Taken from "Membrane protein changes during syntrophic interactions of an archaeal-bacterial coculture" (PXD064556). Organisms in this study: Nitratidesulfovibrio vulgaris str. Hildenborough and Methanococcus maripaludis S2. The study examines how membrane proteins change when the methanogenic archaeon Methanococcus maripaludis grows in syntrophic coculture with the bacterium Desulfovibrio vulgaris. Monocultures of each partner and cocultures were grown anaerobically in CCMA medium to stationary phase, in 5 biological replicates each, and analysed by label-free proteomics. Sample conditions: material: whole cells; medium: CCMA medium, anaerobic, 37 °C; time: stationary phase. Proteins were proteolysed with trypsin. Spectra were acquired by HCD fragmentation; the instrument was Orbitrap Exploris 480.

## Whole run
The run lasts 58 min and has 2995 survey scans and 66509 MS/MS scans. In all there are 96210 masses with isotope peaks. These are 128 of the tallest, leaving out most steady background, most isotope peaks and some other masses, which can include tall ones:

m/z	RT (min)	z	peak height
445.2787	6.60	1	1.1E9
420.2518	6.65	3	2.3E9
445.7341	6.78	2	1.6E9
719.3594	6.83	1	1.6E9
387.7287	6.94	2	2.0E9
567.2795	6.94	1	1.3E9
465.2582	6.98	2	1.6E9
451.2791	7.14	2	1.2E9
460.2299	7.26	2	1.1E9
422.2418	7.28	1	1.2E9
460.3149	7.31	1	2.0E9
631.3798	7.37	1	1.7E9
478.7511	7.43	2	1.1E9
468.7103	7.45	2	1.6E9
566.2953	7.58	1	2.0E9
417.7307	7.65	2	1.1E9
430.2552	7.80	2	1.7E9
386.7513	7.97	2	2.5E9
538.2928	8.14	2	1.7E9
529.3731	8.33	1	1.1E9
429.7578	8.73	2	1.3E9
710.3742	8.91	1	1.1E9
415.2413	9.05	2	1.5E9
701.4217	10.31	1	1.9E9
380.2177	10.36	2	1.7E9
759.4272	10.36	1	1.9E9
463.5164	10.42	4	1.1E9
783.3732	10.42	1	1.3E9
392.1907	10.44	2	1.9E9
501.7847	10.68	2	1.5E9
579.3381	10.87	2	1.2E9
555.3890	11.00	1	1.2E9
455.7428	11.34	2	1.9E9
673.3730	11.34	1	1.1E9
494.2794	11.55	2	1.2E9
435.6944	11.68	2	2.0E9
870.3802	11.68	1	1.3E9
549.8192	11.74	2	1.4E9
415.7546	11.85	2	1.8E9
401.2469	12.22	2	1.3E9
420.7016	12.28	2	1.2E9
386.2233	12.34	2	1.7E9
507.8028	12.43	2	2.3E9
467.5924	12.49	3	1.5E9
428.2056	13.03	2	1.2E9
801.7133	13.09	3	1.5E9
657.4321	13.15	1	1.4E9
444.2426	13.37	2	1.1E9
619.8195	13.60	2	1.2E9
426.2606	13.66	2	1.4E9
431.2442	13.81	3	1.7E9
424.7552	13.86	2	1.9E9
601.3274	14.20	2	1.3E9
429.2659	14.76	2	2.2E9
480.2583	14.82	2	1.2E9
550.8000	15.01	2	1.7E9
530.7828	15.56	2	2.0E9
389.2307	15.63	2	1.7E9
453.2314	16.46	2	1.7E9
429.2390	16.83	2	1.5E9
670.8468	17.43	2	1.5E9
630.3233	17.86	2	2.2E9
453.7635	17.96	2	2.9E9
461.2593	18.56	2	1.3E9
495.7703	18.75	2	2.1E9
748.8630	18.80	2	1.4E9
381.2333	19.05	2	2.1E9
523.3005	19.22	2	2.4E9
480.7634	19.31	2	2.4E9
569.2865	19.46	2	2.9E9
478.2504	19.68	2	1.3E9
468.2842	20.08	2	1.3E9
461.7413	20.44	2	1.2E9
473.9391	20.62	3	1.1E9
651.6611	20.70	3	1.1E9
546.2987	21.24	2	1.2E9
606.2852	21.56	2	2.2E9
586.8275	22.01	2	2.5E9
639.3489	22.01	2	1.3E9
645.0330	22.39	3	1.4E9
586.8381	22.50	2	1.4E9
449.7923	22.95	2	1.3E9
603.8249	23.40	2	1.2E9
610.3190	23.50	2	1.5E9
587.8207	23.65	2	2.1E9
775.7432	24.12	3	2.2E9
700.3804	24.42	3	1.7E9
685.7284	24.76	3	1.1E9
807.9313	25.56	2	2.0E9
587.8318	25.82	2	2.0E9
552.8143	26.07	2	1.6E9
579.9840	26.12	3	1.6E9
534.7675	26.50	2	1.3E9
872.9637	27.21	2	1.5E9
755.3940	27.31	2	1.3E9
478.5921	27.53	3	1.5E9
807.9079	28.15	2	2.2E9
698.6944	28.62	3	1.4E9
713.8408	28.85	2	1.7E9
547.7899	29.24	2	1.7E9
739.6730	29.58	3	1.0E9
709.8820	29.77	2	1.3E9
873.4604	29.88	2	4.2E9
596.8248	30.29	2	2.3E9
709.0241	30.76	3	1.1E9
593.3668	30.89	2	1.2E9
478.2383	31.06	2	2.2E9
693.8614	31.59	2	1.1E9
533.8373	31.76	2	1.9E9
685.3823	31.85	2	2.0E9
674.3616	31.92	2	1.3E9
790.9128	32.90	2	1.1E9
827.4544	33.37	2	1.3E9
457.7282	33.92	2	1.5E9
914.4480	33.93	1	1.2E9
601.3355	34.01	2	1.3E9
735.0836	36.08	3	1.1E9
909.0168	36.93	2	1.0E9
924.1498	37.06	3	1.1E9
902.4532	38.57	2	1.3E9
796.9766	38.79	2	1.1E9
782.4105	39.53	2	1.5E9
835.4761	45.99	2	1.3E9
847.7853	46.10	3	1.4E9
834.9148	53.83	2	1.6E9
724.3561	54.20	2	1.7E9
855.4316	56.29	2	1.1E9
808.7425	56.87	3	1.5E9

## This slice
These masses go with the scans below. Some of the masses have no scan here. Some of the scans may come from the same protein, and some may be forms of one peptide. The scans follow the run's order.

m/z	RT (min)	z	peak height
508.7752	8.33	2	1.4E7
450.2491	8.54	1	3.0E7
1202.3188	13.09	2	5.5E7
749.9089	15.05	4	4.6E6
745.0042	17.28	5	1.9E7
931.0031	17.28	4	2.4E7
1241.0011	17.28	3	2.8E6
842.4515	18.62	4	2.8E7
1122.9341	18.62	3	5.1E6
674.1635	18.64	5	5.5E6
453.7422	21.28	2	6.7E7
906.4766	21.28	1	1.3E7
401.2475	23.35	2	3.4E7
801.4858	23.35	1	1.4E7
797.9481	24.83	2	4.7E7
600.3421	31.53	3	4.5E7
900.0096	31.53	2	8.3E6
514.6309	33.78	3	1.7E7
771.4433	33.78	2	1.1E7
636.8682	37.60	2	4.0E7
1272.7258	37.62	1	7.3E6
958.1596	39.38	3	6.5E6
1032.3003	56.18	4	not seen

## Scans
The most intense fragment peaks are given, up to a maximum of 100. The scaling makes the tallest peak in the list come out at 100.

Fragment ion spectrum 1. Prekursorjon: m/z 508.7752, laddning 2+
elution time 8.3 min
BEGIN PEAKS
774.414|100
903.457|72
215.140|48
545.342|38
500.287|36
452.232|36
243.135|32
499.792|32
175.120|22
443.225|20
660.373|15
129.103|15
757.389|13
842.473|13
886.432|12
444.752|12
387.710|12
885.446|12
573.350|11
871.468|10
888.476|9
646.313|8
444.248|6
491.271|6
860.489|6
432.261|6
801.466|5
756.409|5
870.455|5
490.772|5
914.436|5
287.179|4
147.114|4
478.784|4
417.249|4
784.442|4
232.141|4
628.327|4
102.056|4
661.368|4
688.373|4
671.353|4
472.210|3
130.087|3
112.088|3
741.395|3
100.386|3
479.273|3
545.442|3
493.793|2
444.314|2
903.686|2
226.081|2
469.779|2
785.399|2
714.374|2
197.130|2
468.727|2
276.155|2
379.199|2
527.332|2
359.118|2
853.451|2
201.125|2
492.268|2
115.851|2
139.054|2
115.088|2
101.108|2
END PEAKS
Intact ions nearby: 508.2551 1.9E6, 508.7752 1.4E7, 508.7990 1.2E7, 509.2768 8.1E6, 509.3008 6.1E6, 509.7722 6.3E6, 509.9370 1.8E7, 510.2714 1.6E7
Plausible peptides:
1. IENDLREK (0.99)
From: Protein-glutamate methylesterase/protein-glutamine glutaminase 2 (cheB2, P62637, Nitratidesulfovibrio vulgaris)
Fragment matches: K immonium 101.108; E immonium 102.056; R-NH3 immonium 112.088; y1-H2O+ 129.103; y1-NH3+ 130.087; y1+ 147.114; a2+ 215.140; b2+ 243.135; y2+ 276.155; y6-NH3++ 379.199; y6++ 387.710; y3+ 432.261; y7-H2O++ 443.225; y7++ 452.232; b4+ 472.210; y4-H2O+ 527.332; y4+ 545.342; y5+ 660.373; b6+ 741.395; y6-H2O+ 756.409; y6-NH3+ 757.389; y6+ 774.414; y7-H2O+ 885.446; y7-NH3+ 886.432; y7+ 903.457
Apparently also in the isolation window: KSLDEIRR [z=2] - y1+ 175.120; b4+ 444.248; y4+ 573.350; y5+ 688.373; y6+ 801.466; b7+ 842.473

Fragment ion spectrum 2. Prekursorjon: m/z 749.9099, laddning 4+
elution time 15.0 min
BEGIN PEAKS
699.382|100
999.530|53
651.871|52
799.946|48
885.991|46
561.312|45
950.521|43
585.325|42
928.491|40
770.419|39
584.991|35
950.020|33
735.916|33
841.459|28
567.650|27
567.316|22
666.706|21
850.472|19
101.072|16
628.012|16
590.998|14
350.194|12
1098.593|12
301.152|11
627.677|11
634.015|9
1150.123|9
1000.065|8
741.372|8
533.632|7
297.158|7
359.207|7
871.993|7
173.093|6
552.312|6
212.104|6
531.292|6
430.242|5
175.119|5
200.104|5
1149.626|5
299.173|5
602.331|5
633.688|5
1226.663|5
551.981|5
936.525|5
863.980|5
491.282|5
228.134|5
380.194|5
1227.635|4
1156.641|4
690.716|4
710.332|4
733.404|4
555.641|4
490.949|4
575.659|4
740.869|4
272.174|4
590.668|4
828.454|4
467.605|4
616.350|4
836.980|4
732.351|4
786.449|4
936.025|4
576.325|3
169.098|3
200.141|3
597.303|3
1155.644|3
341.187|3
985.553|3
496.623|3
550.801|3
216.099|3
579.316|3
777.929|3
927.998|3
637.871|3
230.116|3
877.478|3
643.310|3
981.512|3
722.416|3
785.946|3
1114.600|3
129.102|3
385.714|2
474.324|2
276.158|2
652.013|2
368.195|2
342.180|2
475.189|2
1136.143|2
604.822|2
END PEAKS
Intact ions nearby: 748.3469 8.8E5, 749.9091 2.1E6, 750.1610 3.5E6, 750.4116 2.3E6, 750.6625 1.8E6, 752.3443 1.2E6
Plausible peptides:
1. TPRPVRPAPTASAPAQTAQVASAAPATAPSR (0.99)
From: Protein-glutamate methylesterase/protein-glutamine glutaminase 2 (cheB2, P62637, Nitratidesulfovibrio vulgaris)
Fragment matches: Q immonium 101.072; internal PA 169.098; internal TA 173.093; y1+ 175.119; internal AQ 200.104; internal QV-CO 200.141; internal QT-H2O 212.104; internal QV 228.134; internal QT 230.116; internal PAQ 297.158; internal AQV 299.173; internal AQT 301.152; y7-H2O++ 341.187; y3-NH3+ 342.180; y7++ 350.194; y3+ 359.207; internal APAQ 368.195; y8++ 385.714; y4+ 430.242; b15+++ 490.949; b15+++ M+1 491.282; y5+ 531.292; b16+++ 533.632; b17+++ 567.316; b17+++ M+1 567.650; b18+++ 590.998; internal PAQTAQ 597.303; y6+ 602.331; y13-H2O++ 604.822; b12++ 616.350; b19+++ 633.688; b13++ 651.871; b20+++ 666.706; y7+ 699.382; b15++ 735.916; y8+ 770.419; b16++ 799.946; y9+ 841.459; b17++ 850.472; b18-NH3++ 877.478; b18++ 885.991; y10+ 928.491; b19++ 950.020; b19++ M+1 950.521; y11-H2O+ 981.512; y11+ 999.530; y12+ 1098.593; b24++ 1149.626; b24++ M+1 1150.123; y13+ 1226.663

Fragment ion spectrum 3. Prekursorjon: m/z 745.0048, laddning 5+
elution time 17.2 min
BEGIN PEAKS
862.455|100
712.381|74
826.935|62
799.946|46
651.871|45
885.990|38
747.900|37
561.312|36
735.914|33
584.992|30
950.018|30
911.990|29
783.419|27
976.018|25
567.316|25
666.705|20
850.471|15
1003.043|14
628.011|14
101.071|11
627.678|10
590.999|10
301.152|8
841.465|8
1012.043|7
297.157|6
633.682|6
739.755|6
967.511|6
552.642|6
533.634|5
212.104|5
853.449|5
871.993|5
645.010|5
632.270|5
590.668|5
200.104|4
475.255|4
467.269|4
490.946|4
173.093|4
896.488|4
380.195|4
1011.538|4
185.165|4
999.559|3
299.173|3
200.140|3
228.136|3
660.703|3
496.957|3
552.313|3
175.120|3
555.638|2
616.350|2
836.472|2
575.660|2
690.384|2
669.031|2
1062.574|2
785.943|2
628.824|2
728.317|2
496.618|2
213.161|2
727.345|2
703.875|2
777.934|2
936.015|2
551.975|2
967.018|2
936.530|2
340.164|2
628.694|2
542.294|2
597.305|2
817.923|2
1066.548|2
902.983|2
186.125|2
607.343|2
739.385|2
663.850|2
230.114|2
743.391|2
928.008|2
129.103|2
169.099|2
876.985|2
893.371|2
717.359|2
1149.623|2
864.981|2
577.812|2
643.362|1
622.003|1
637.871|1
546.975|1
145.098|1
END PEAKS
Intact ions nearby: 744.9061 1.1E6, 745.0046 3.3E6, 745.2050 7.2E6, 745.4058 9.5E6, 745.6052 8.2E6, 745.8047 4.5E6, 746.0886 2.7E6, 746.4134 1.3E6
Compared with scan 2, this peptide measures about 724.38 Da heavier. Recurring here: scan 2's b17+++, b18++, b18+++, b19++, b19+++, b20+++, b24++ and y1+. Shifted by that mass, divided by the ion's charge: scan 2's y7++ to 712.381 (y14++ here), y8++ to 747.900 (y15++ here).
Plausible peptides:
1. TPRPVRPAPTASAPAQTAQVASAAPATAPSRPAMPATR (0.90)
From: Protein-glutamate methylesterase/protein-glutamine glutaminase 2 (cheB2, P62637, Nitratidesulfovibrio vulgaris)
Fragment matches: Q immonium 101.071; internal TA-CO 145.098; internal PA 169.099; internal TA 173.093; y1+ 175.120; internal AQ 200.104; internal QV-CO 200.140; internal QT-H2O 212.104; internal QV 228.136; internal QT 230.114; internal PAQ 297.157; internal AQV 299.173; internal AQT 301.152; b14+++ 467.269; y14+++ 475.255; b15+++ 490.946; b16+++ 533.634; y10++ 542.294; b17+++ 567.316; y11++ 577.812; b18+++ 590.999; internal PAQTAQ 597.305; b12-H2O++ 607.343; b12++ 616.350; b19+++ 633.682; b13-NH3++ 643.362; b13++ 651.871; y13++ 663.850; b20+++ 666.705; b21+++ 690.384; y14-NH3++ 703.875; y14++ 712.381; b15++ 735.914; y15-NH3++ 739.385; y7+ 743.391; y15++ 747.900; y16++ 783.419; b16++ 799.946; y17-H2O++ 817.923; y17++ 826.935; b17-H2O++ 841.465; b17++ 850.471; y18-H2O++ 853.449; y18++ 862.455; b18-H2O++ 876.985; b18++ 885.990; y19-H2O++ 902.983; y19++ 911.990; b19++ 950.018; y20-H2O++ 967.018; y20-NH3++ 967.511; y20++ 976.018; b20++ 999.559; y21++ 1011.538; y21++ M+1 1012.043; y10-NH3+ 1066.548; b24++ 1149.623

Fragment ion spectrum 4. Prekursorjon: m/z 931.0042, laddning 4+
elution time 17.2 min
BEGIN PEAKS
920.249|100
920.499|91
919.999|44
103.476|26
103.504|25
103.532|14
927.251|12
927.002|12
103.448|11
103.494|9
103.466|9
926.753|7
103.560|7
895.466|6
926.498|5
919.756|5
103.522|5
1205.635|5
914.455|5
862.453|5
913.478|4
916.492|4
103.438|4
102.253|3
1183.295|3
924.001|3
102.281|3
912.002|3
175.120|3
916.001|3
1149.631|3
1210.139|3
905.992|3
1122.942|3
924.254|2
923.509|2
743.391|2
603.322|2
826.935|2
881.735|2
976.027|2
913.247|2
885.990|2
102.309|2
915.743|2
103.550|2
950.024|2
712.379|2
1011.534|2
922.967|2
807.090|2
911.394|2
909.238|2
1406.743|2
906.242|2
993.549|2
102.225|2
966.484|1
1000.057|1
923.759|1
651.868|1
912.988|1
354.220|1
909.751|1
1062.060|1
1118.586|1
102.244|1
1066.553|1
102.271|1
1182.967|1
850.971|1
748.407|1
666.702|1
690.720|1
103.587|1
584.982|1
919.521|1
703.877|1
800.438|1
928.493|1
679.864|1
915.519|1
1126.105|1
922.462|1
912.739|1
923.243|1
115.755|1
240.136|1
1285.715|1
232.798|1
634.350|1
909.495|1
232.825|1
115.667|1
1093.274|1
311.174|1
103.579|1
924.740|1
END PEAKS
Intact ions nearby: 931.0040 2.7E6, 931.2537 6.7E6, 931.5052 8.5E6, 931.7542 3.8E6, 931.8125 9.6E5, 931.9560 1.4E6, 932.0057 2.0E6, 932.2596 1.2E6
Same neutral mass as scan 3, in a different charge state and at about the same time. The peaks in common include scan 3's y1+, y7+, y14++, y17++, y18++, y19++, y20++ and y21++.
Plausible peptides:
1. TPRPVRPAPTASAPAQTAQVASAAPATAPSRPAMPATR (0.90)
From: Protein-glutamate methylesterase/protein-glutamine glutaminase 2 (cheB2, P62637, Nitratidesulfovibrio vulgaris)
Fragment matches: y1+ 175.120; b6++ 354.220; b13++ 651.868; b20+++ 666.702; y14-NH3++ 703.877; y14++ 712.379; y7+ 743.391; y25+++ 807.090; y17++ 826.935; y18++ 862.453; b18++ 885.990; y19++ 912.002; prec-H2O++++ 926.498; prec-NH3++++ 926.753; prec-NH3++++ M+1 927.002; prec-NH3++++ M+2 927.251; b19++ 950.024; y20++ 976.027; b31+++ 993.549; y21++ 1011.534; y22++ 1062.060; y10-NH3+ 1066.553; y35+++ 1122.942; y23++ 1126.105; b24++ 1149.631; b37+++ 1182.967; b37+++ M+1 1183.295; y25++ 1210.139; b13-NH3+ 1285.715; y14-NH3+ 1406.743

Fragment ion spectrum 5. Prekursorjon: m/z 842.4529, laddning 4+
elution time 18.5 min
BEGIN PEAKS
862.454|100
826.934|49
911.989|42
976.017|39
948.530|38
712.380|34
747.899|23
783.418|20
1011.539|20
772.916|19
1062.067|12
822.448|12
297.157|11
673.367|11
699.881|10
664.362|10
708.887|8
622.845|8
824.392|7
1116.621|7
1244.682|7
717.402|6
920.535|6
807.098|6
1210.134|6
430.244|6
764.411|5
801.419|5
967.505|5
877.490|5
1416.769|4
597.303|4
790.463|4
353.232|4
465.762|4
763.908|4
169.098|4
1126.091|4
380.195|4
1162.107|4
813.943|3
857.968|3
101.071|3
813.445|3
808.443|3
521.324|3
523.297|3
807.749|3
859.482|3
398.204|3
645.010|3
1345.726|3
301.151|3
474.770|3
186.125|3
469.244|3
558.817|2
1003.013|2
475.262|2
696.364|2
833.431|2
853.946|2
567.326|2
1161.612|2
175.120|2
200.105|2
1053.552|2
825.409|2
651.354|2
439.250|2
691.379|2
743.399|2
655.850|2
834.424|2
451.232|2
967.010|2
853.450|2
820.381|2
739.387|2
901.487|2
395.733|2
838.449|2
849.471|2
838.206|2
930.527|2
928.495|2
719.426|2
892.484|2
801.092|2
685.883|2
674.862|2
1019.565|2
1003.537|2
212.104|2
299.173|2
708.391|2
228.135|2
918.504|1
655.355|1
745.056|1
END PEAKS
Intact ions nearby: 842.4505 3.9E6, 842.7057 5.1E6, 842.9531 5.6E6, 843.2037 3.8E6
Against scan 3, this peptide measures about 354.21 Da lighter. The peaks in common include that scan's y14+++, y15++, y16++, y17++, y18++, y19++, y20++ and y21++. Moved by the same mass, divided by the ion's charge: scan 3's b12++ to 439.250 (b9++ here), b13++ to 474.770 (b10++ here), b15++ to 558.817 (b12++ here), b16++ to 622.845 (b13++ here), b17++ to 673.367 (b14++ here).
Plausible peptides:
1. PVRPAPTASAPAQTAQVASAAPATAPSRPAMPATR (0.99)
From: Protein-glutamate methylesterase/protein-glutamine glutaminase 2 (cheB2, P62637, Nitratidesulfovibrio vulgaris)
Fragment matches: Q immonium 101.071; internal PA 169.098; y1+ 175.120; internal AQ 200.105; internal QV 228.135; internal PAQ 297.157; internal AQV 299.173; internal AQT 301.151; b3+ 353.232; b8++ 395.733; internal PAQT 398.204; b9-H2O++ 430.244; b9++ 439.250; b10-H2O++ 465.762; internal PAQTA 469.244; b10++ 474.770; y14+++ 475.262; b5+ 521.324; b11++ 523.297; b12++ 558.817; internal PAQTAQ 597.303; b13++ 622.845; b14-H2O++ 664.362; b14++ 673.367; b15-H2O++ 699.881; b15++ 708.887; y14++ 712.380; b7+ 719.426; y15-NH3++ 739.387; y7+ 743.399; y15++ 747.899; b16-H2O++ 763.908; b16-NH3++ 764.411; b16++ 772.916; y16++ 783.418; b8+ 790.463; y25+++ 807.098; b17-H2O++ 813.445; b17-NH3++ 813.943; b17++ 822.448; y17++ 826.934; prec-NH3++++ 838.206; y18-H2O++ 853.450; y18-NH3++ 853.946; b18++ 857.968; b9-H2O+ 859.482; y18++ 862.454; b9+ 877.490; b19-H2O++ 892.484; b19++ 901.487; y19++ 911.989; a10+ 920.535; b20-NH3++ 928.495; b10-H2O+ 930.527; b10+ 948.530; y20-H2O++ 967.010; y20-NH3++ 967.505; y20++ 976.017; y21-NH3++ 1003.013; y21++ 1011.539; y22-NH3++ 1053.552; y22++ 1062.067; b12+ 1116.621; y23++ 1126.091; y24++ 1161.612; y24++ M+1 1162.107; y25++ 1210.134; b13+ 1244.682; b14+ 1345.726; b15+ 1416.769

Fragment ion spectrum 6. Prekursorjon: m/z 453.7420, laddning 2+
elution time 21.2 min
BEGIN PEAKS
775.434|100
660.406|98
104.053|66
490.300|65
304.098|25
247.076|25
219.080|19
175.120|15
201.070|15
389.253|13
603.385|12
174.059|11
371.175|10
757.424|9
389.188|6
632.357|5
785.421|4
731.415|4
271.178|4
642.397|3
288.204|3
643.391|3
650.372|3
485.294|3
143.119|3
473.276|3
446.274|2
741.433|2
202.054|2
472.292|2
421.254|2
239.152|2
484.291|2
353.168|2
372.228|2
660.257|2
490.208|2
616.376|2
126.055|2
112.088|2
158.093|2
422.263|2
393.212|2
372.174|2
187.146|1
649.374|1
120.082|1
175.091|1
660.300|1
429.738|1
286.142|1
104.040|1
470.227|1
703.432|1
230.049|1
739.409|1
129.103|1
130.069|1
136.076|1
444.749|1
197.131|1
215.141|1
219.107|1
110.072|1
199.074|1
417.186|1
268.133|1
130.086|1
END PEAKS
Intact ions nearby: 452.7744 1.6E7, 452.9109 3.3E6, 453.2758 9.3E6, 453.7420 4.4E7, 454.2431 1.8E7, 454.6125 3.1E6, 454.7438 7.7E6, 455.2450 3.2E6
Plausible peptides:
1. MDGLTTLR (0.99)
From: Protein-glutamate methylesterase/protein-glutamine glutaminase 2 (cheB2, P62637, Nitratidesulfovibrio vulgaris)
Fragment matches: M immonium 104.053; R-NH3 immonium 112.088; y1-NH3+ 158.093; y1+ 175.120; internal LT-CO 187.146; internal LT-H2O 197.131; internal LT 215.141; a2+ 219.080; b2+ 247.076; y2-NH3+ 271.178; internal DGL 286.142; y2+ 288.204; b3+ 304.098; y3-NH3+ 372.228; a4+ 389.188; y3+ 389.253; b4+ 417.186; y4-H2O+ 472.292; y4-NH3+ 473.276; y4+ 490.300; y5+ 603.385; y6-H2O+ 642.397; y6+ 660.406; y7-H2O+ 757.424; y7+ 775.434

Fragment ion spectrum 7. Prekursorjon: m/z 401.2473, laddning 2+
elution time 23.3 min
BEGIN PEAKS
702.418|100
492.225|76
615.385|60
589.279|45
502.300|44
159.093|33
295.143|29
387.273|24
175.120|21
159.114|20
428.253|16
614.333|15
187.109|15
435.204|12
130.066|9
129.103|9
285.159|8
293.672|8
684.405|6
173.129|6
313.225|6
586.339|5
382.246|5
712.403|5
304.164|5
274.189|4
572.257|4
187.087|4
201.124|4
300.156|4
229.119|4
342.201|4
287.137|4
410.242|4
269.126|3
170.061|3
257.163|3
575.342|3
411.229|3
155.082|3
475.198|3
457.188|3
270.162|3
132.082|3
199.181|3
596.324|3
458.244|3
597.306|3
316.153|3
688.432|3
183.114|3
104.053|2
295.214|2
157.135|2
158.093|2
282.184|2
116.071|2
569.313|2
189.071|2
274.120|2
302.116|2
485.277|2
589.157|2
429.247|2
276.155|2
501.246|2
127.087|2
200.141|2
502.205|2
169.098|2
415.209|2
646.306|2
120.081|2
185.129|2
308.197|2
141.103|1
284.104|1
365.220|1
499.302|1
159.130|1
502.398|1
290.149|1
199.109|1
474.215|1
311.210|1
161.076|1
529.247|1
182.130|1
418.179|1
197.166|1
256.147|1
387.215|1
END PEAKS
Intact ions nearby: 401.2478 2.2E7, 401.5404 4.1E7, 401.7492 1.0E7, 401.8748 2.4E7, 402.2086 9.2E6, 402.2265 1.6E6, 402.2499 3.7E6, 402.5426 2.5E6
Plausible peptides:
1. VSLDIVR (0.99)
From: Protein-glutamate methylesterase/protein-glutamine glutaminase 2 (cheB2, P62637, Nitratidesulfovibrio vulgaris)
Fragment matches: y1-NH3+ 158.093; a2+ 159.114; b2-H2O+ 169.098; internal SL-CO 173.129; y1+ 175.120; internal SL-H2O 183.114; b2+ 187.109; internal SL 201.124; internal LD 229.119; y2-NH3+ 257.163; y2+ 274.189; b3-H2O+ 282.184; y5++ 308.197; internal SLD 316.153; y3+ 387.273; y4-NH3+ 485.277; y4+ 502.300; y5+ 615.385; y6-H2O+ 684.405; y6+ 702.418
Apparently also in the isolation window: KALDWPGMER [z=3] - b2+ 200.141; y2+ 304.164; b3+ 313.225; b4+ 428.253; y3+ 435.204; y4+ 492.225; y5+ 589.279; b5+ 614.333

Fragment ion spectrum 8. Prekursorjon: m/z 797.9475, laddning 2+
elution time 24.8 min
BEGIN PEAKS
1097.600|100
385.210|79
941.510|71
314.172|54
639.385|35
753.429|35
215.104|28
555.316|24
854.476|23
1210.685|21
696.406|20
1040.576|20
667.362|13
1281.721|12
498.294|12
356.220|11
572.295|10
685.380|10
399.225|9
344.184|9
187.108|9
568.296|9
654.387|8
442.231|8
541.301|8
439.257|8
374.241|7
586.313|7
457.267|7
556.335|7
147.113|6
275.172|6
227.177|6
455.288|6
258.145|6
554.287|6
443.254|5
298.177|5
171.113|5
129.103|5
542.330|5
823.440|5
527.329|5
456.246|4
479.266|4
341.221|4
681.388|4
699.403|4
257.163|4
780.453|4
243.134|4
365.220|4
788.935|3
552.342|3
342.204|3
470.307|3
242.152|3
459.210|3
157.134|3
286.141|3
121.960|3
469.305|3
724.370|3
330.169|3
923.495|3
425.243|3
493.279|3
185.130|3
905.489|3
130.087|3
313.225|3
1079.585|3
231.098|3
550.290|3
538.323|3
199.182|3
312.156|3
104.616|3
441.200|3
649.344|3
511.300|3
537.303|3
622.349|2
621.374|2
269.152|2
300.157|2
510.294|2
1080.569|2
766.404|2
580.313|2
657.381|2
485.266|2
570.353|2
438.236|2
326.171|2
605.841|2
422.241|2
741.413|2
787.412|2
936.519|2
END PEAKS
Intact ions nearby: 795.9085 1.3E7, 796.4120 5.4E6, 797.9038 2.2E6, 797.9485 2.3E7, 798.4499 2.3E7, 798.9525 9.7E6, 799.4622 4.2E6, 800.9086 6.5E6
Plausible peptides:
1. DVVAIGVSTGGPPAVQK (0.99)
From: Protein-glutamate methylesterase/protein-glutamine glutaminase 2 (cheB2, P62637, Nitratidesulfovibrio vulgaris)
Fragment matches: y1-H2O+ 129.103; y1-NH3+ 130.087; y1+ 147.113; internal AI-CO 157.134; internal VA 171.113; internal AI 185.130; a2+ 187.108; b2+ 215.104; internal AIG 242.152; y2-H2O+ 257.163; y2-NH3+ 258.145; y2+ 275.172; b3+ 314.172; internal VAIG 341.221; internal PPAV 365.220; y3+ 374.241; b4+ 385.210; internal PPAVQ 493.279; b5+ 498.294; b6-H2O+ 537.303; y5+ 542.330; b6+ 555.316; y13++ 605.841; y6+ 639.385; b7+ 654.387; y7+ 696.406; b8+ 741.413; y8+ 753.429; prec-H2O++ 788.935; y9+ 854.476; y10-H2O+ 923.495; y10+ 941.510; y11+ 1040.576; y12-H2O+ 1079.585; y12-NH3+ 1080.569; y12+ 1097.600; y13+ 1210.685; y14+ 1281.721

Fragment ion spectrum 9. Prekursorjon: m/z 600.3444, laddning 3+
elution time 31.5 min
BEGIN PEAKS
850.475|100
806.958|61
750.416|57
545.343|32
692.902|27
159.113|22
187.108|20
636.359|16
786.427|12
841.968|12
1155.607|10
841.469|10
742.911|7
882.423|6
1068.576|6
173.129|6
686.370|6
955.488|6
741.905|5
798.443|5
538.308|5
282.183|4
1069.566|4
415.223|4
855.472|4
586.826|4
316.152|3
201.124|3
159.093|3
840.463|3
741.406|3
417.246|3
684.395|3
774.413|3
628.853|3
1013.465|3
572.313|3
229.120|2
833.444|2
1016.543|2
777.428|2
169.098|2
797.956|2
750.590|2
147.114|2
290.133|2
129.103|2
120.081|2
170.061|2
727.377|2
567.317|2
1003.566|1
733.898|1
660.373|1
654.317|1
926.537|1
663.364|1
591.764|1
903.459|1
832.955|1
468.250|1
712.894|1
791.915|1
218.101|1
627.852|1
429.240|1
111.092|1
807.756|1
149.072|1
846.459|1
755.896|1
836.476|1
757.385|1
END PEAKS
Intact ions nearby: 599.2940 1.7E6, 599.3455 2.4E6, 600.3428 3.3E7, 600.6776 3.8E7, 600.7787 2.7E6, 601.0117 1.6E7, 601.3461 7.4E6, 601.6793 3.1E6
Against scan 1, this peptide measures about 782.48 Da heavier. Shared peaks include scan 1's y1+, y4+, y5+, y6+ and y7+.
Plausible peptides:
1. VSLDIVRIENDLREK (0.99)
From: Protein-glutamate methylesterase/protein-glutamine glutaminase 2 (cheB2, P62637, Nitratidesulfovibrio vulgaris)
Fragment matches: y1-H2O+ 129.103; y1+ 147.114; a2+ 159.113; b2-H2O+ 169.098; internal SL-CO 173.129; b2+ 187.108; internal SL 201.124; internal LD 229.120; b3-H2O+ 282.183; internal SLD 316.152; b4+ 415.223; y13+++ 538.308; y4+ 545.343; y14+++ 567.317; y9++ 586.826; y10-NH3++ 627.852; y10++ 636.359; y5+ 660.373; y11-NH3++ 684.395; y11++ 692.902; y12-H2O++ 741.406; y12-NH3++ 741.905; y12++ 750.416; y6-NH3+ 757.385; y6+ 774.413; y13-H2O++ 797.956; y13-NH3++ 798.443; y13++ 806.958; y14-H2O++ 841.469; y14-NH3++ 841.968; y14++ 850.475; y7+ 903.459; y8+ 1016.543; y9-NH3+ 1155.607

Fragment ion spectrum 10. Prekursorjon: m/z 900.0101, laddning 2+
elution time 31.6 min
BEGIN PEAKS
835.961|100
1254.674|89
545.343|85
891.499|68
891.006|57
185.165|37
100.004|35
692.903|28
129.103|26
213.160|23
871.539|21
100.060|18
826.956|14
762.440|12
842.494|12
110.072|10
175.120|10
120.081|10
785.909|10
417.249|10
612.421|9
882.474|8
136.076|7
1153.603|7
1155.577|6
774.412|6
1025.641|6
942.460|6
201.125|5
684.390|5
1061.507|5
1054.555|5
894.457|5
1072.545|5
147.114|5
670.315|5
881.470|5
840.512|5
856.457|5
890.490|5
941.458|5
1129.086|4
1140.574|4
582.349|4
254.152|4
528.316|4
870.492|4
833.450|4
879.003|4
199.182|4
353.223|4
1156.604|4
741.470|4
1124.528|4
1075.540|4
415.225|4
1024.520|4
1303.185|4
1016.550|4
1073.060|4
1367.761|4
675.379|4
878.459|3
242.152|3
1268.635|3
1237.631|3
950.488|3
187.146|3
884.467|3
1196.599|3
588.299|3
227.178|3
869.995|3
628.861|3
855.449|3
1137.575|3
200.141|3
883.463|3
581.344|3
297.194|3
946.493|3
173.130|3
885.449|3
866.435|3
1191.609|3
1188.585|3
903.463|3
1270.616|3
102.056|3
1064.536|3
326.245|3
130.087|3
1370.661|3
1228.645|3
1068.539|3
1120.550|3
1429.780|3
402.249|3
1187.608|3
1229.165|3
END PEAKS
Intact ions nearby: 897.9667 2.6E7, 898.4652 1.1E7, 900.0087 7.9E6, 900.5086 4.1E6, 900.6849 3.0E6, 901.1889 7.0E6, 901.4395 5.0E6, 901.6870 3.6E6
Same neutral mass as scan 9, at another charge and at about the same time. Recurring here: that scan's b4+, y1+, y4+, y6+, y7+, y8+ and y11++.
Plausible peptides:
1. VSLDIVRIENDLREK (0.98)
From: Protein-glutamate methylesterase/protein-glutamine glutaminase 2 (cheB2, P62637, Nitratidesulfovibrio vulgaris)
Fragment matches: E immonium 102.056; y1-H2O+ 129.103; y1-NH3+ 130.087; y1+ 147.114; internal SL-CO 173.130; internal IV-CO 185.165; internal SL 201.125; internal IV 213.160; b4+ 415.225; y4-NH3+ 528.316; y4+ 545.343; b12-H2O++ 675.379; b12++ 684.390; y11++ 692.903; b13++ 762.440; y6+ 774.412; b14++ 826.956; y7-H2O+ 885.449; prec-H2O++ 891.006; prec-NH3++ 891.499; y7+ 903.463; y8+ 1016.550; b11-NH3+ 1237.631; b11+ 1254.674; b12+ 1367.761

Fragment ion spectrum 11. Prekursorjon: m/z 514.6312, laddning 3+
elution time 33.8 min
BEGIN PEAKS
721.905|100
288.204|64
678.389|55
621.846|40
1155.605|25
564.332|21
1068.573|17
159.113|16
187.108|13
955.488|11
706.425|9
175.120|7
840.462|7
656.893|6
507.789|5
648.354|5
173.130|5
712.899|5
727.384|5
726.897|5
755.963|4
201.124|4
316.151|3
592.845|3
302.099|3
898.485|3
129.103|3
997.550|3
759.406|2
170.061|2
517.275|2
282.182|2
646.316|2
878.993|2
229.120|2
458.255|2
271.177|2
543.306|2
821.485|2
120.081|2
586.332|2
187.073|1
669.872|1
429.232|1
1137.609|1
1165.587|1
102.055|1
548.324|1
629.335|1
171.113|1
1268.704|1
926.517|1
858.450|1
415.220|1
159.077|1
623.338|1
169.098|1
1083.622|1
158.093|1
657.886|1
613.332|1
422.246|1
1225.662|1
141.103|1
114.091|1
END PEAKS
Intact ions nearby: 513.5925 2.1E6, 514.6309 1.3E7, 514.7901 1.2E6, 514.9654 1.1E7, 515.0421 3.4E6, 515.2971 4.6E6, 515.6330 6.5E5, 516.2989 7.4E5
Against scan 10, the neutral mass is about 257.13 Da lighter. Recurring here: that scan's b4+. Moved by the same mass, divided by the ion's charge: scan 10's y4+ to 288.204 (y2+ here), y6+ to 517.275 (y4+ here), y7+ to 646.316 (y5+ here), y8+ to 759.406 (y6+ here), y11++ to 564.332 (y9++ here).
Plausible peptides:
1. VSLDIVRIENDLR (0.99)
From: Protein-glutamate methylesterase/protein-glutamine glutaminase 2 (cheB2, P62637, Nitratidesulfovibrio vulgaris)
Fragment matches: E immonium 102.055; y1-NH3+ 158.093; a2+ 159.113; b2-H2O+ 169.098; internal SL-CO 173.130; y1+ 175.120; b2+ 187.108; internal SL 201.124; internal LD 229.120; y2-NH3+ 271.177; b3-H2O+ 282.182; y2+ 288.204; internal SLD 316.151; b4+ 415.220; y7++ 458.255; y8++ 507.789; y4+ 517.275; y9++ 564.332; y10-NH3++ 613.332; y10++ 621.846; y5+ 646.316; y11-NH3++ 669.872; y11++ 678.389; y12-H2O++ 712.899; y12++ 721.905; y6+ 759.406; y7-NH3+ 898.485; y8-NH3+ 997.550; y10-NH3+ 1225.662

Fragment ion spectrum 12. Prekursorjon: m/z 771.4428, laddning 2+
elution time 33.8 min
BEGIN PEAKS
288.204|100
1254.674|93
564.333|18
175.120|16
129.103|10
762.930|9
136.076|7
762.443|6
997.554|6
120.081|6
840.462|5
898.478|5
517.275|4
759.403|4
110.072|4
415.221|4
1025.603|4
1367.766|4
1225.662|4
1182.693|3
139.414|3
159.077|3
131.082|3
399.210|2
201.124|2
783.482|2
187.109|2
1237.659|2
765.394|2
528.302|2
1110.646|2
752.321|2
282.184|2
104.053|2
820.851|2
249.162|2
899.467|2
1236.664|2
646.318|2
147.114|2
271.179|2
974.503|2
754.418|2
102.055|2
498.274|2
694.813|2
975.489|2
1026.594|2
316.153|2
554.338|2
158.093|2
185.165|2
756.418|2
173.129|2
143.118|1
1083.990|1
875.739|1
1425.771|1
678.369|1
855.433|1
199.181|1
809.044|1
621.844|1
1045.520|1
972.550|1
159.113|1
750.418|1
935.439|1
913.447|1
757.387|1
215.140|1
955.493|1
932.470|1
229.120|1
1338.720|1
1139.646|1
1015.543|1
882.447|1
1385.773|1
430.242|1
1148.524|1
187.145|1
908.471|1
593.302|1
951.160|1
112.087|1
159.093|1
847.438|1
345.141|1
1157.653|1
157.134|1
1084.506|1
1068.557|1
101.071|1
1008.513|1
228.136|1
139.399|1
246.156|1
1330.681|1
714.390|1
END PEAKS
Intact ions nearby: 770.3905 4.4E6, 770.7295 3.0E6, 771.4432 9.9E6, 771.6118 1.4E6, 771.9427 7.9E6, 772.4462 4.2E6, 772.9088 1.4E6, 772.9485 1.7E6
Same neutral mass as scan 11, in a different charge state and at about the same time. Shared peaks include that scan's b4+, y1+, y2+, y4+, y5+, y6+, y9++ and y10++.
Plausible peptides:
1. VSLDIVRIENDLR (0.99)
From: Protein-glutamate methylesterase/protein-glutamine glutaminase 2 (cheB2, P62637, Nitratidesulfovibrio vulgaris)
Fragment matches: E immonium 102.055; R-NH3 immonium 112.087; y1-NH3+ 158.093; a2+ 159.113; internal SL-CO 173.129; y1+ 175.120; b2+ 187.109; internal SL 201.124; internal LD 229.120; y2-NH3+ 271.179; b3-H2O+ 282.184; y2+ 288.204; internal SLD 316.153; b4+ 415.221; y4+ 517.275; b5+ 528.302; y9++ 564.333; y10++ 621.844; y5+ 646.318; y6+ 759.403; prec-NH3++ 762.930; b7+ 783.482; y7-NH3+ 898.478; y8-NH3+ 997.554; b9+ 1025.603; b10+ 1139.646; y10-NH3+ 1225.662; b11-H2O+ 1236.664; b11-NH3+ 1237.659; b11+ 1254.674; b12+ 1367.766; y12-NH3+ 1425.771

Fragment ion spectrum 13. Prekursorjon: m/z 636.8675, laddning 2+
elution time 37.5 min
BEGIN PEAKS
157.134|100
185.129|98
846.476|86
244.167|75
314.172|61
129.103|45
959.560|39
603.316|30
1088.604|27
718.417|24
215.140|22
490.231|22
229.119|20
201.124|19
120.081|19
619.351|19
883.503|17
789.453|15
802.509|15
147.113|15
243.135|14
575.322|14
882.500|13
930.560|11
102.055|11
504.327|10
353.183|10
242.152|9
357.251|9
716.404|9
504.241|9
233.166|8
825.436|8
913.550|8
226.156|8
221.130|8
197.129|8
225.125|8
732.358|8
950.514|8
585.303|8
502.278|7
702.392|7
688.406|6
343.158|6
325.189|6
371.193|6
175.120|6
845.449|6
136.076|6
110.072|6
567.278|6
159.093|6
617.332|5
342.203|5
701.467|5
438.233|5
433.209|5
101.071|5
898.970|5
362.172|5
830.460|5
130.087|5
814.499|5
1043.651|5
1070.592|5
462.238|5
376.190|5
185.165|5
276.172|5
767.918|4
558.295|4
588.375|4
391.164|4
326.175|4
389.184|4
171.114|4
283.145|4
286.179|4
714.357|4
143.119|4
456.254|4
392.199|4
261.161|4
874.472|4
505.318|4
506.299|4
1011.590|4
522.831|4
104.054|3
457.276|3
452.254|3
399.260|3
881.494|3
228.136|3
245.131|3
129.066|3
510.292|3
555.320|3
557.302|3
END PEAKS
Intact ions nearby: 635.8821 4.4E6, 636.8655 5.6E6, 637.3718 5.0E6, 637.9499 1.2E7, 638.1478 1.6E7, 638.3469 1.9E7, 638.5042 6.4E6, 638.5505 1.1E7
Plausible peptides:
1. ALELGAVDFIPK (0.99)
From: Protein-glutamate methylesterase/protein-glutamine glutaminase 2 (cheB2, P62637, Nitratidesulfovibrio vulgaris)
Fragment matches: internal GA-CO 101.071; E immonium 102.055; F immonium 120.081; internal GA 129.066; y1-H2O+ 129.103; y1-NH3+ 130.087; internal LG-CO 143.119; y1+ 147.113; a2+ 157.134; internal LG 171.114; b2+ 185.129; internal LE-CO 215.140; internal LE-H2O 225.125; y2-H2O+ 226.156; internal GAV 228.136; internal FI-CO 233.166; internal LGA 242.152; internal LE 243.135; y2+ 244.167; internal FI 261.161; a3+ 286.179; b3+ 314.172; y3+ 357.251; internal VDF 362.172; internal ELGA 371.193; internal DFI 376.190; internal AVDF 433.209; b6+ 555.320; y5+ 619.351; y6+ 718.417; y7+ 789.453; y8+ 846.476; y9+ 959.560; y10-H2O+ 1070.592; y10+ 1088.604

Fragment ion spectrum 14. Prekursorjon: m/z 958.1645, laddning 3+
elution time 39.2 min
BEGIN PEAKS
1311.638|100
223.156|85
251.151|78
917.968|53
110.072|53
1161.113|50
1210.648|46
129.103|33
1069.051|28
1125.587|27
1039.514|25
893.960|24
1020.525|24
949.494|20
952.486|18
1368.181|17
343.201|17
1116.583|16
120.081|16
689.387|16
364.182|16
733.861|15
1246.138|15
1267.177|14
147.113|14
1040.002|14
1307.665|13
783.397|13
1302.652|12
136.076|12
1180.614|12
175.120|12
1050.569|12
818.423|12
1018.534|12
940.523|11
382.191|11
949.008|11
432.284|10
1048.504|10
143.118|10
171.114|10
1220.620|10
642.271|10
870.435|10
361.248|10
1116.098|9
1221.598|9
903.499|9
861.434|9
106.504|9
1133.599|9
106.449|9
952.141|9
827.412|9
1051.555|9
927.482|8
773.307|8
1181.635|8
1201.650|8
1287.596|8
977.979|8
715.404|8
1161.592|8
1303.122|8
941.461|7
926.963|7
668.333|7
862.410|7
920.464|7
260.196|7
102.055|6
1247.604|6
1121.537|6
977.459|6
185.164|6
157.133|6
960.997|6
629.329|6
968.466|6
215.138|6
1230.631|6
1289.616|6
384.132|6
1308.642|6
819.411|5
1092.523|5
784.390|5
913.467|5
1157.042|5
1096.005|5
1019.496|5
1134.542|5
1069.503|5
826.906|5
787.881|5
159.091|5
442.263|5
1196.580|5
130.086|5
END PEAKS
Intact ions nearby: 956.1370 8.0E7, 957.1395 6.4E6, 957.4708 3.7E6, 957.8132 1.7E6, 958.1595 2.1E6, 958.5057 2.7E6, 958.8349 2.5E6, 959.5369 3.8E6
Plausible peptides:
1. HIMMEMPRPVLMVSSLTTEGAEATLK (0.99)
From: Protein-glutamate methylesterase/protein-glutamine glutaminase 2 (cheB2, P62637, Nitratidesulfovibrio vulgaris)
Fragment matches: E immonium 102.055; H immonium 110.072; y1-H2O+ 129.103; y1-NH3+ 130.086; y1+ 147.113; internal LT 215.138; a2+ 223.156; b2+ 251.151; y2+ 260.196; y3+ 361.248; b3-H2O+ 364.182; b3+ 382.191; y4+ 432.284; b5+ 642.271; b11++ 668.333; y7+ 689.387; b12++ 733.861; b6+ 773.307; b13++ 783.397; y8+ 818.423; b14++ 826.906; b14++ M+1 827.412; b15-H2O++ 861.434; b15++ 870.435; b16-H2O++ 917.968; b16++ 926.963; prec-H2O+++ 952.141; prec-NH3+++ 952.486; b18-NH3++ 1019.496; y10+ 1020.525; y20++ 1050.569; b19++ 1092.523; y21++ 1116.098; y11-NH3+ 1116.583; y11+ 1133.599; y22++ 1180.614; y12+ 1220.620; y23++ 1246.138; b23-H2O++ 1247.604; y24-H2O++ 1302.652; y24-NH3++ 1303.122; y13+ 1307.665; y24++ 1311.638; y25++ 1368.181

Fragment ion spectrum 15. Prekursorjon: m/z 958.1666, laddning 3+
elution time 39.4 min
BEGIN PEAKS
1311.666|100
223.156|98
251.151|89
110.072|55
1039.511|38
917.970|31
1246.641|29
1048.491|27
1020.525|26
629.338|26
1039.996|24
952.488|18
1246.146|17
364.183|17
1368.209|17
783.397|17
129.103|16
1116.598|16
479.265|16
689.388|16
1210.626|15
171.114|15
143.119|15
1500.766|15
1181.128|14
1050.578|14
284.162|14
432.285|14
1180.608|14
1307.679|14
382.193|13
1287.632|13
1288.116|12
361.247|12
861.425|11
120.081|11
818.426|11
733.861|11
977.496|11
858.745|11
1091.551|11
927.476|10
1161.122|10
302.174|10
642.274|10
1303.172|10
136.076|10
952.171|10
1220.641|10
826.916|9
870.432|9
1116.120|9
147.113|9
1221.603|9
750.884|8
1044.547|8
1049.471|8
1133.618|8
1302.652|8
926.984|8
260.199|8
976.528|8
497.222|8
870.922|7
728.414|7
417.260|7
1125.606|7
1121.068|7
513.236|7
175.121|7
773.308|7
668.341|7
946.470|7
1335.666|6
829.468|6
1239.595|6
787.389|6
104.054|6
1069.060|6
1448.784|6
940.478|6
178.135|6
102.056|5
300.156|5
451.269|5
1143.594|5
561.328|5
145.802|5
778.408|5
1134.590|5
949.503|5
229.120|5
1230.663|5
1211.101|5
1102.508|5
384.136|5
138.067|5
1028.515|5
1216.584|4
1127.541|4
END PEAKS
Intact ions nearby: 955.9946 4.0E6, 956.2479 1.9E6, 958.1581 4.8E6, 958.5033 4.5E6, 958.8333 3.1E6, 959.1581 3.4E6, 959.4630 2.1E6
Same precursor as scan 14 and at about the same time. The peaks in common include that scan's y11+, y12+, y13+, y20++, y22++, y23++, y24++ and y25++.
Plausible peptides:
1. HIMMEMPRPVLMVSSLTTEGAEATLK (0.90)
From: Protein-glutamate methylesterase/protein-glutamine glutaminase 2 (cheB2, P62637, Nitratidesulfovibrio vulgaris)
Fragment matches: E immonium 102.056; M immonium 104.054; H immonium 110.072; y1-H2O+ 129.103; y1+ 147.113; a2+ 223.156; b2+ 251.151; y2+ 260.199; internal SLT-H2O 284.162; internal SLT 302.174; y3+ 361.247; b3-H2O+ 364.183; b3+ 382.193; y4+ 432.285; b4+ 513.236; y5+ 561.328; b5+ 642.274; b11++ 668.341; y7+ 689.388; b12++ 733.861; b6+ 773.308; b13++ 783.397; y8+ 818.426; b14++ 826.916; b15-H2O++ 861.425; b15++ 870.432; b16-H2O++ 917.970; b16++ 926.984; prec-H2O+++ 952.171; prec-NH3+++ 952.488; b17++ 977.496; y10+ 1020.525; y20++ 1050.578; y11-NH3+ 1116.598; b20++ 1121.068; y11+ 1133.618; y22++ 1180.608; y12+ 1220.641; y23++ 1246.146; y23++ M+1 1246.641; y24-H2O++ 1302.652; y13+ 1307.679; y24++ 1311.666; b11+ 1335.666; y25++ 1368.209

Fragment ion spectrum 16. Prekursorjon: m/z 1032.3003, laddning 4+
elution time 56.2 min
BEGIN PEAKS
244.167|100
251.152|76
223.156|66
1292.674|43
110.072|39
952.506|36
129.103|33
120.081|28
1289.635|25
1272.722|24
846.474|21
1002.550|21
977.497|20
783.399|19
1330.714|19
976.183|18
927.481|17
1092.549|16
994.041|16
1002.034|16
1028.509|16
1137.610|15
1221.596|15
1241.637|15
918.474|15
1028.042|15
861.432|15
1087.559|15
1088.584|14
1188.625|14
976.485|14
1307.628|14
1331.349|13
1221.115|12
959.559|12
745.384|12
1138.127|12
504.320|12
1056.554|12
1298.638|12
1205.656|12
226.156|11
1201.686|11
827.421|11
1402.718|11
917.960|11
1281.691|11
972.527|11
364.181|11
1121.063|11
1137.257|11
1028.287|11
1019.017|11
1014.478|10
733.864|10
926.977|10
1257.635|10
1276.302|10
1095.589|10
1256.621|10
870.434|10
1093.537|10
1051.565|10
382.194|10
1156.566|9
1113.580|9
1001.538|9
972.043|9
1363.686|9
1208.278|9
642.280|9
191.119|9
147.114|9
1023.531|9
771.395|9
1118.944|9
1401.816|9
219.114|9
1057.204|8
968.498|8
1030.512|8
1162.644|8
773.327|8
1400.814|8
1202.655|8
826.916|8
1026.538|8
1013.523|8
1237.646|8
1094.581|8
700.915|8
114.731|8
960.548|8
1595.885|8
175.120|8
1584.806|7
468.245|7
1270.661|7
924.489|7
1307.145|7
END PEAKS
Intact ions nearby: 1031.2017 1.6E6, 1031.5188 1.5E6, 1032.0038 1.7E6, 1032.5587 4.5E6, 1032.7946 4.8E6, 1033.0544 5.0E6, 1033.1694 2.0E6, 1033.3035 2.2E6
Relative to scan 15, the neutral mass is about 1253.69 Da heavier. Shared peaks include scan 15's b12++, b13++, b14++, b15++, b16++, b17++, b20++ and y1+.
Plausible peptides:
1. HIMMEMPRPVLMVSSLTTEGAEATLKALELGAVDFIPK (0.99)
From: Protein-glutamate methylesterase/protein-glutamine glutaminase 2 (cheB2, P62637, Nitratidesulfovibrio vulgaris)
Fragment matches: H immonium 110.072; F immonium 120.081; y1-H2O+ 129.103; y1+ 147.114; a2+ 223.156; y2-H2O+ 226.156; y2+ 244.167; b2+ 251.152; b3-H2O+ 364.181; b3+ 382.194; y4+ 504.320; b5+ 642.280; y13++ 700.915; b12++ 733.864; b21+++ 771.395; b6+ 773.327; b13++ 783.399; b14++ 826.916; b14++ M+1 827.421; y8+ 846.474; b15-H2O++ 861.432; b15++ 870.434; b16-H2O++ 917.960; b16-NH3++ 918.474; b16++ 926.977; b16++ M+1 927.481; y9+ 959.559; b17-H2O++ 968.498; y19++ 972.043; b17++ 977.497; b28+++ 1013.523; b18-H2O++ 1019.017; prec-NH3++++ 1028.042; prec-NH3++++ M+1 1028.287; b29+++ 1056.554; y10+ 1088.584; b19++ 1092.549; b20++ 1121.063; y22++ 1137.610; b21++ 1156.566; y11+ 1201.686; b34+++ 1208.278; b22++ 1221.115; b23++ 1256.621; y12+ 1272.722; y36+++ 1292.674; b24-NH3++ 1298.638; b24++ 1307.145; y26++ 1330.714; b25++ 1363.686; y13+ 1400.814; y13+ M+1 1401.816

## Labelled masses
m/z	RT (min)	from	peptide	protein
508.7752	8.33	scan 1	IENDLREK	cheB2
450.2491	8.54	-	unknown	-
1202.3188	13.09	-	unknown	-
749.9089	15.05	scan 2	TPRPVRPAPTASAPAQTAQVASAAPATAPSR	cheB2
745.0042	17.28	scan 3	TPRPVRPAPTASAPAQTAQVASAAPATAPSRPAMPATR	cheB2
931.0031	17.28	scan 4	TPRPVRPAPTASAPAQTAQVASAAPATAPSRPAMPATR	cheB2
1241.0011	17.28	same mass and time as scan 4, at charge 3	TPRPVRPAPTASAPAQTAQVASAAPATAPSRPAMPATR	cheB2
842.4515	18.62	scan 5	PVRPAPTASAPAQTAQVASAAPATAPSRPAMPATR	cheB2
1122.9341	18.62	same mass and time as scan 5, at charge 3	PVRPAPTASAPAQTAQVASAAPATAPSRPAMPATR	cheB2
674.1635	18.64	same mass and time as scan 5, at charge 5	PVRPAPTASAPAQTAQVASAAPATAPSRPAMPATR	cheB2
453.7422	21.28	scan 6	MDGLTTLR	cheB2
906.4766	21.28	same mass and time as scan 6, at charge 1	MDGLTTLR	cheB2
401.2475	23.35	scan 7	VSLDIVR	cheB2
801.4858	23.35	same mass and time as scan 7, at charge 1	VSLDIVR	cheB2
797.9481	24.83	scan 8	DVVAIGVSTGGPPAVQK	cheB2
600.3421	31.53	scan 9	VSLDIVRIENDLREK	cheB2
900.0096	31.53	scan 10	VSLDIVRIENDLREK	cheB2
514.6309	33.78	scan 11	VSLDIVRIENDLR	cheB2
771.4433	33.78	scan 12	VSLDIVRIENDLR	cheB2
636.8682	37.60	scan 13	ALELGAVDFIPK	cheB2
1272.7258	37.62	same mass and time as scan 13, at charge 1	ALELGAVDFIPK	cheB2
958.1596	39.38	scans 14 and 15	HIMMEMPRPVLMVSSLTTEGAEATLK	cheB2
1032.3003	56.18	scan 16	HIMMEMPRPVLMVSSLTTEGAEATLKALELGAVDFIPK	cheB2

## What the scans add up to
- Scans 1, 2, 3, 4, 5, 6, 7, 8, 9, 10, 11, 12, 13, 14, 15 and 16: 12 peptides of Protein-glutamate methylesterase/protein-glutamine glutaminase 2 (cheB2, P62637, Nitratidesulfovibrio vulgaris). These scans cover residues 60-105, 110-124, 136-173 and 180-196 of its 367 residues.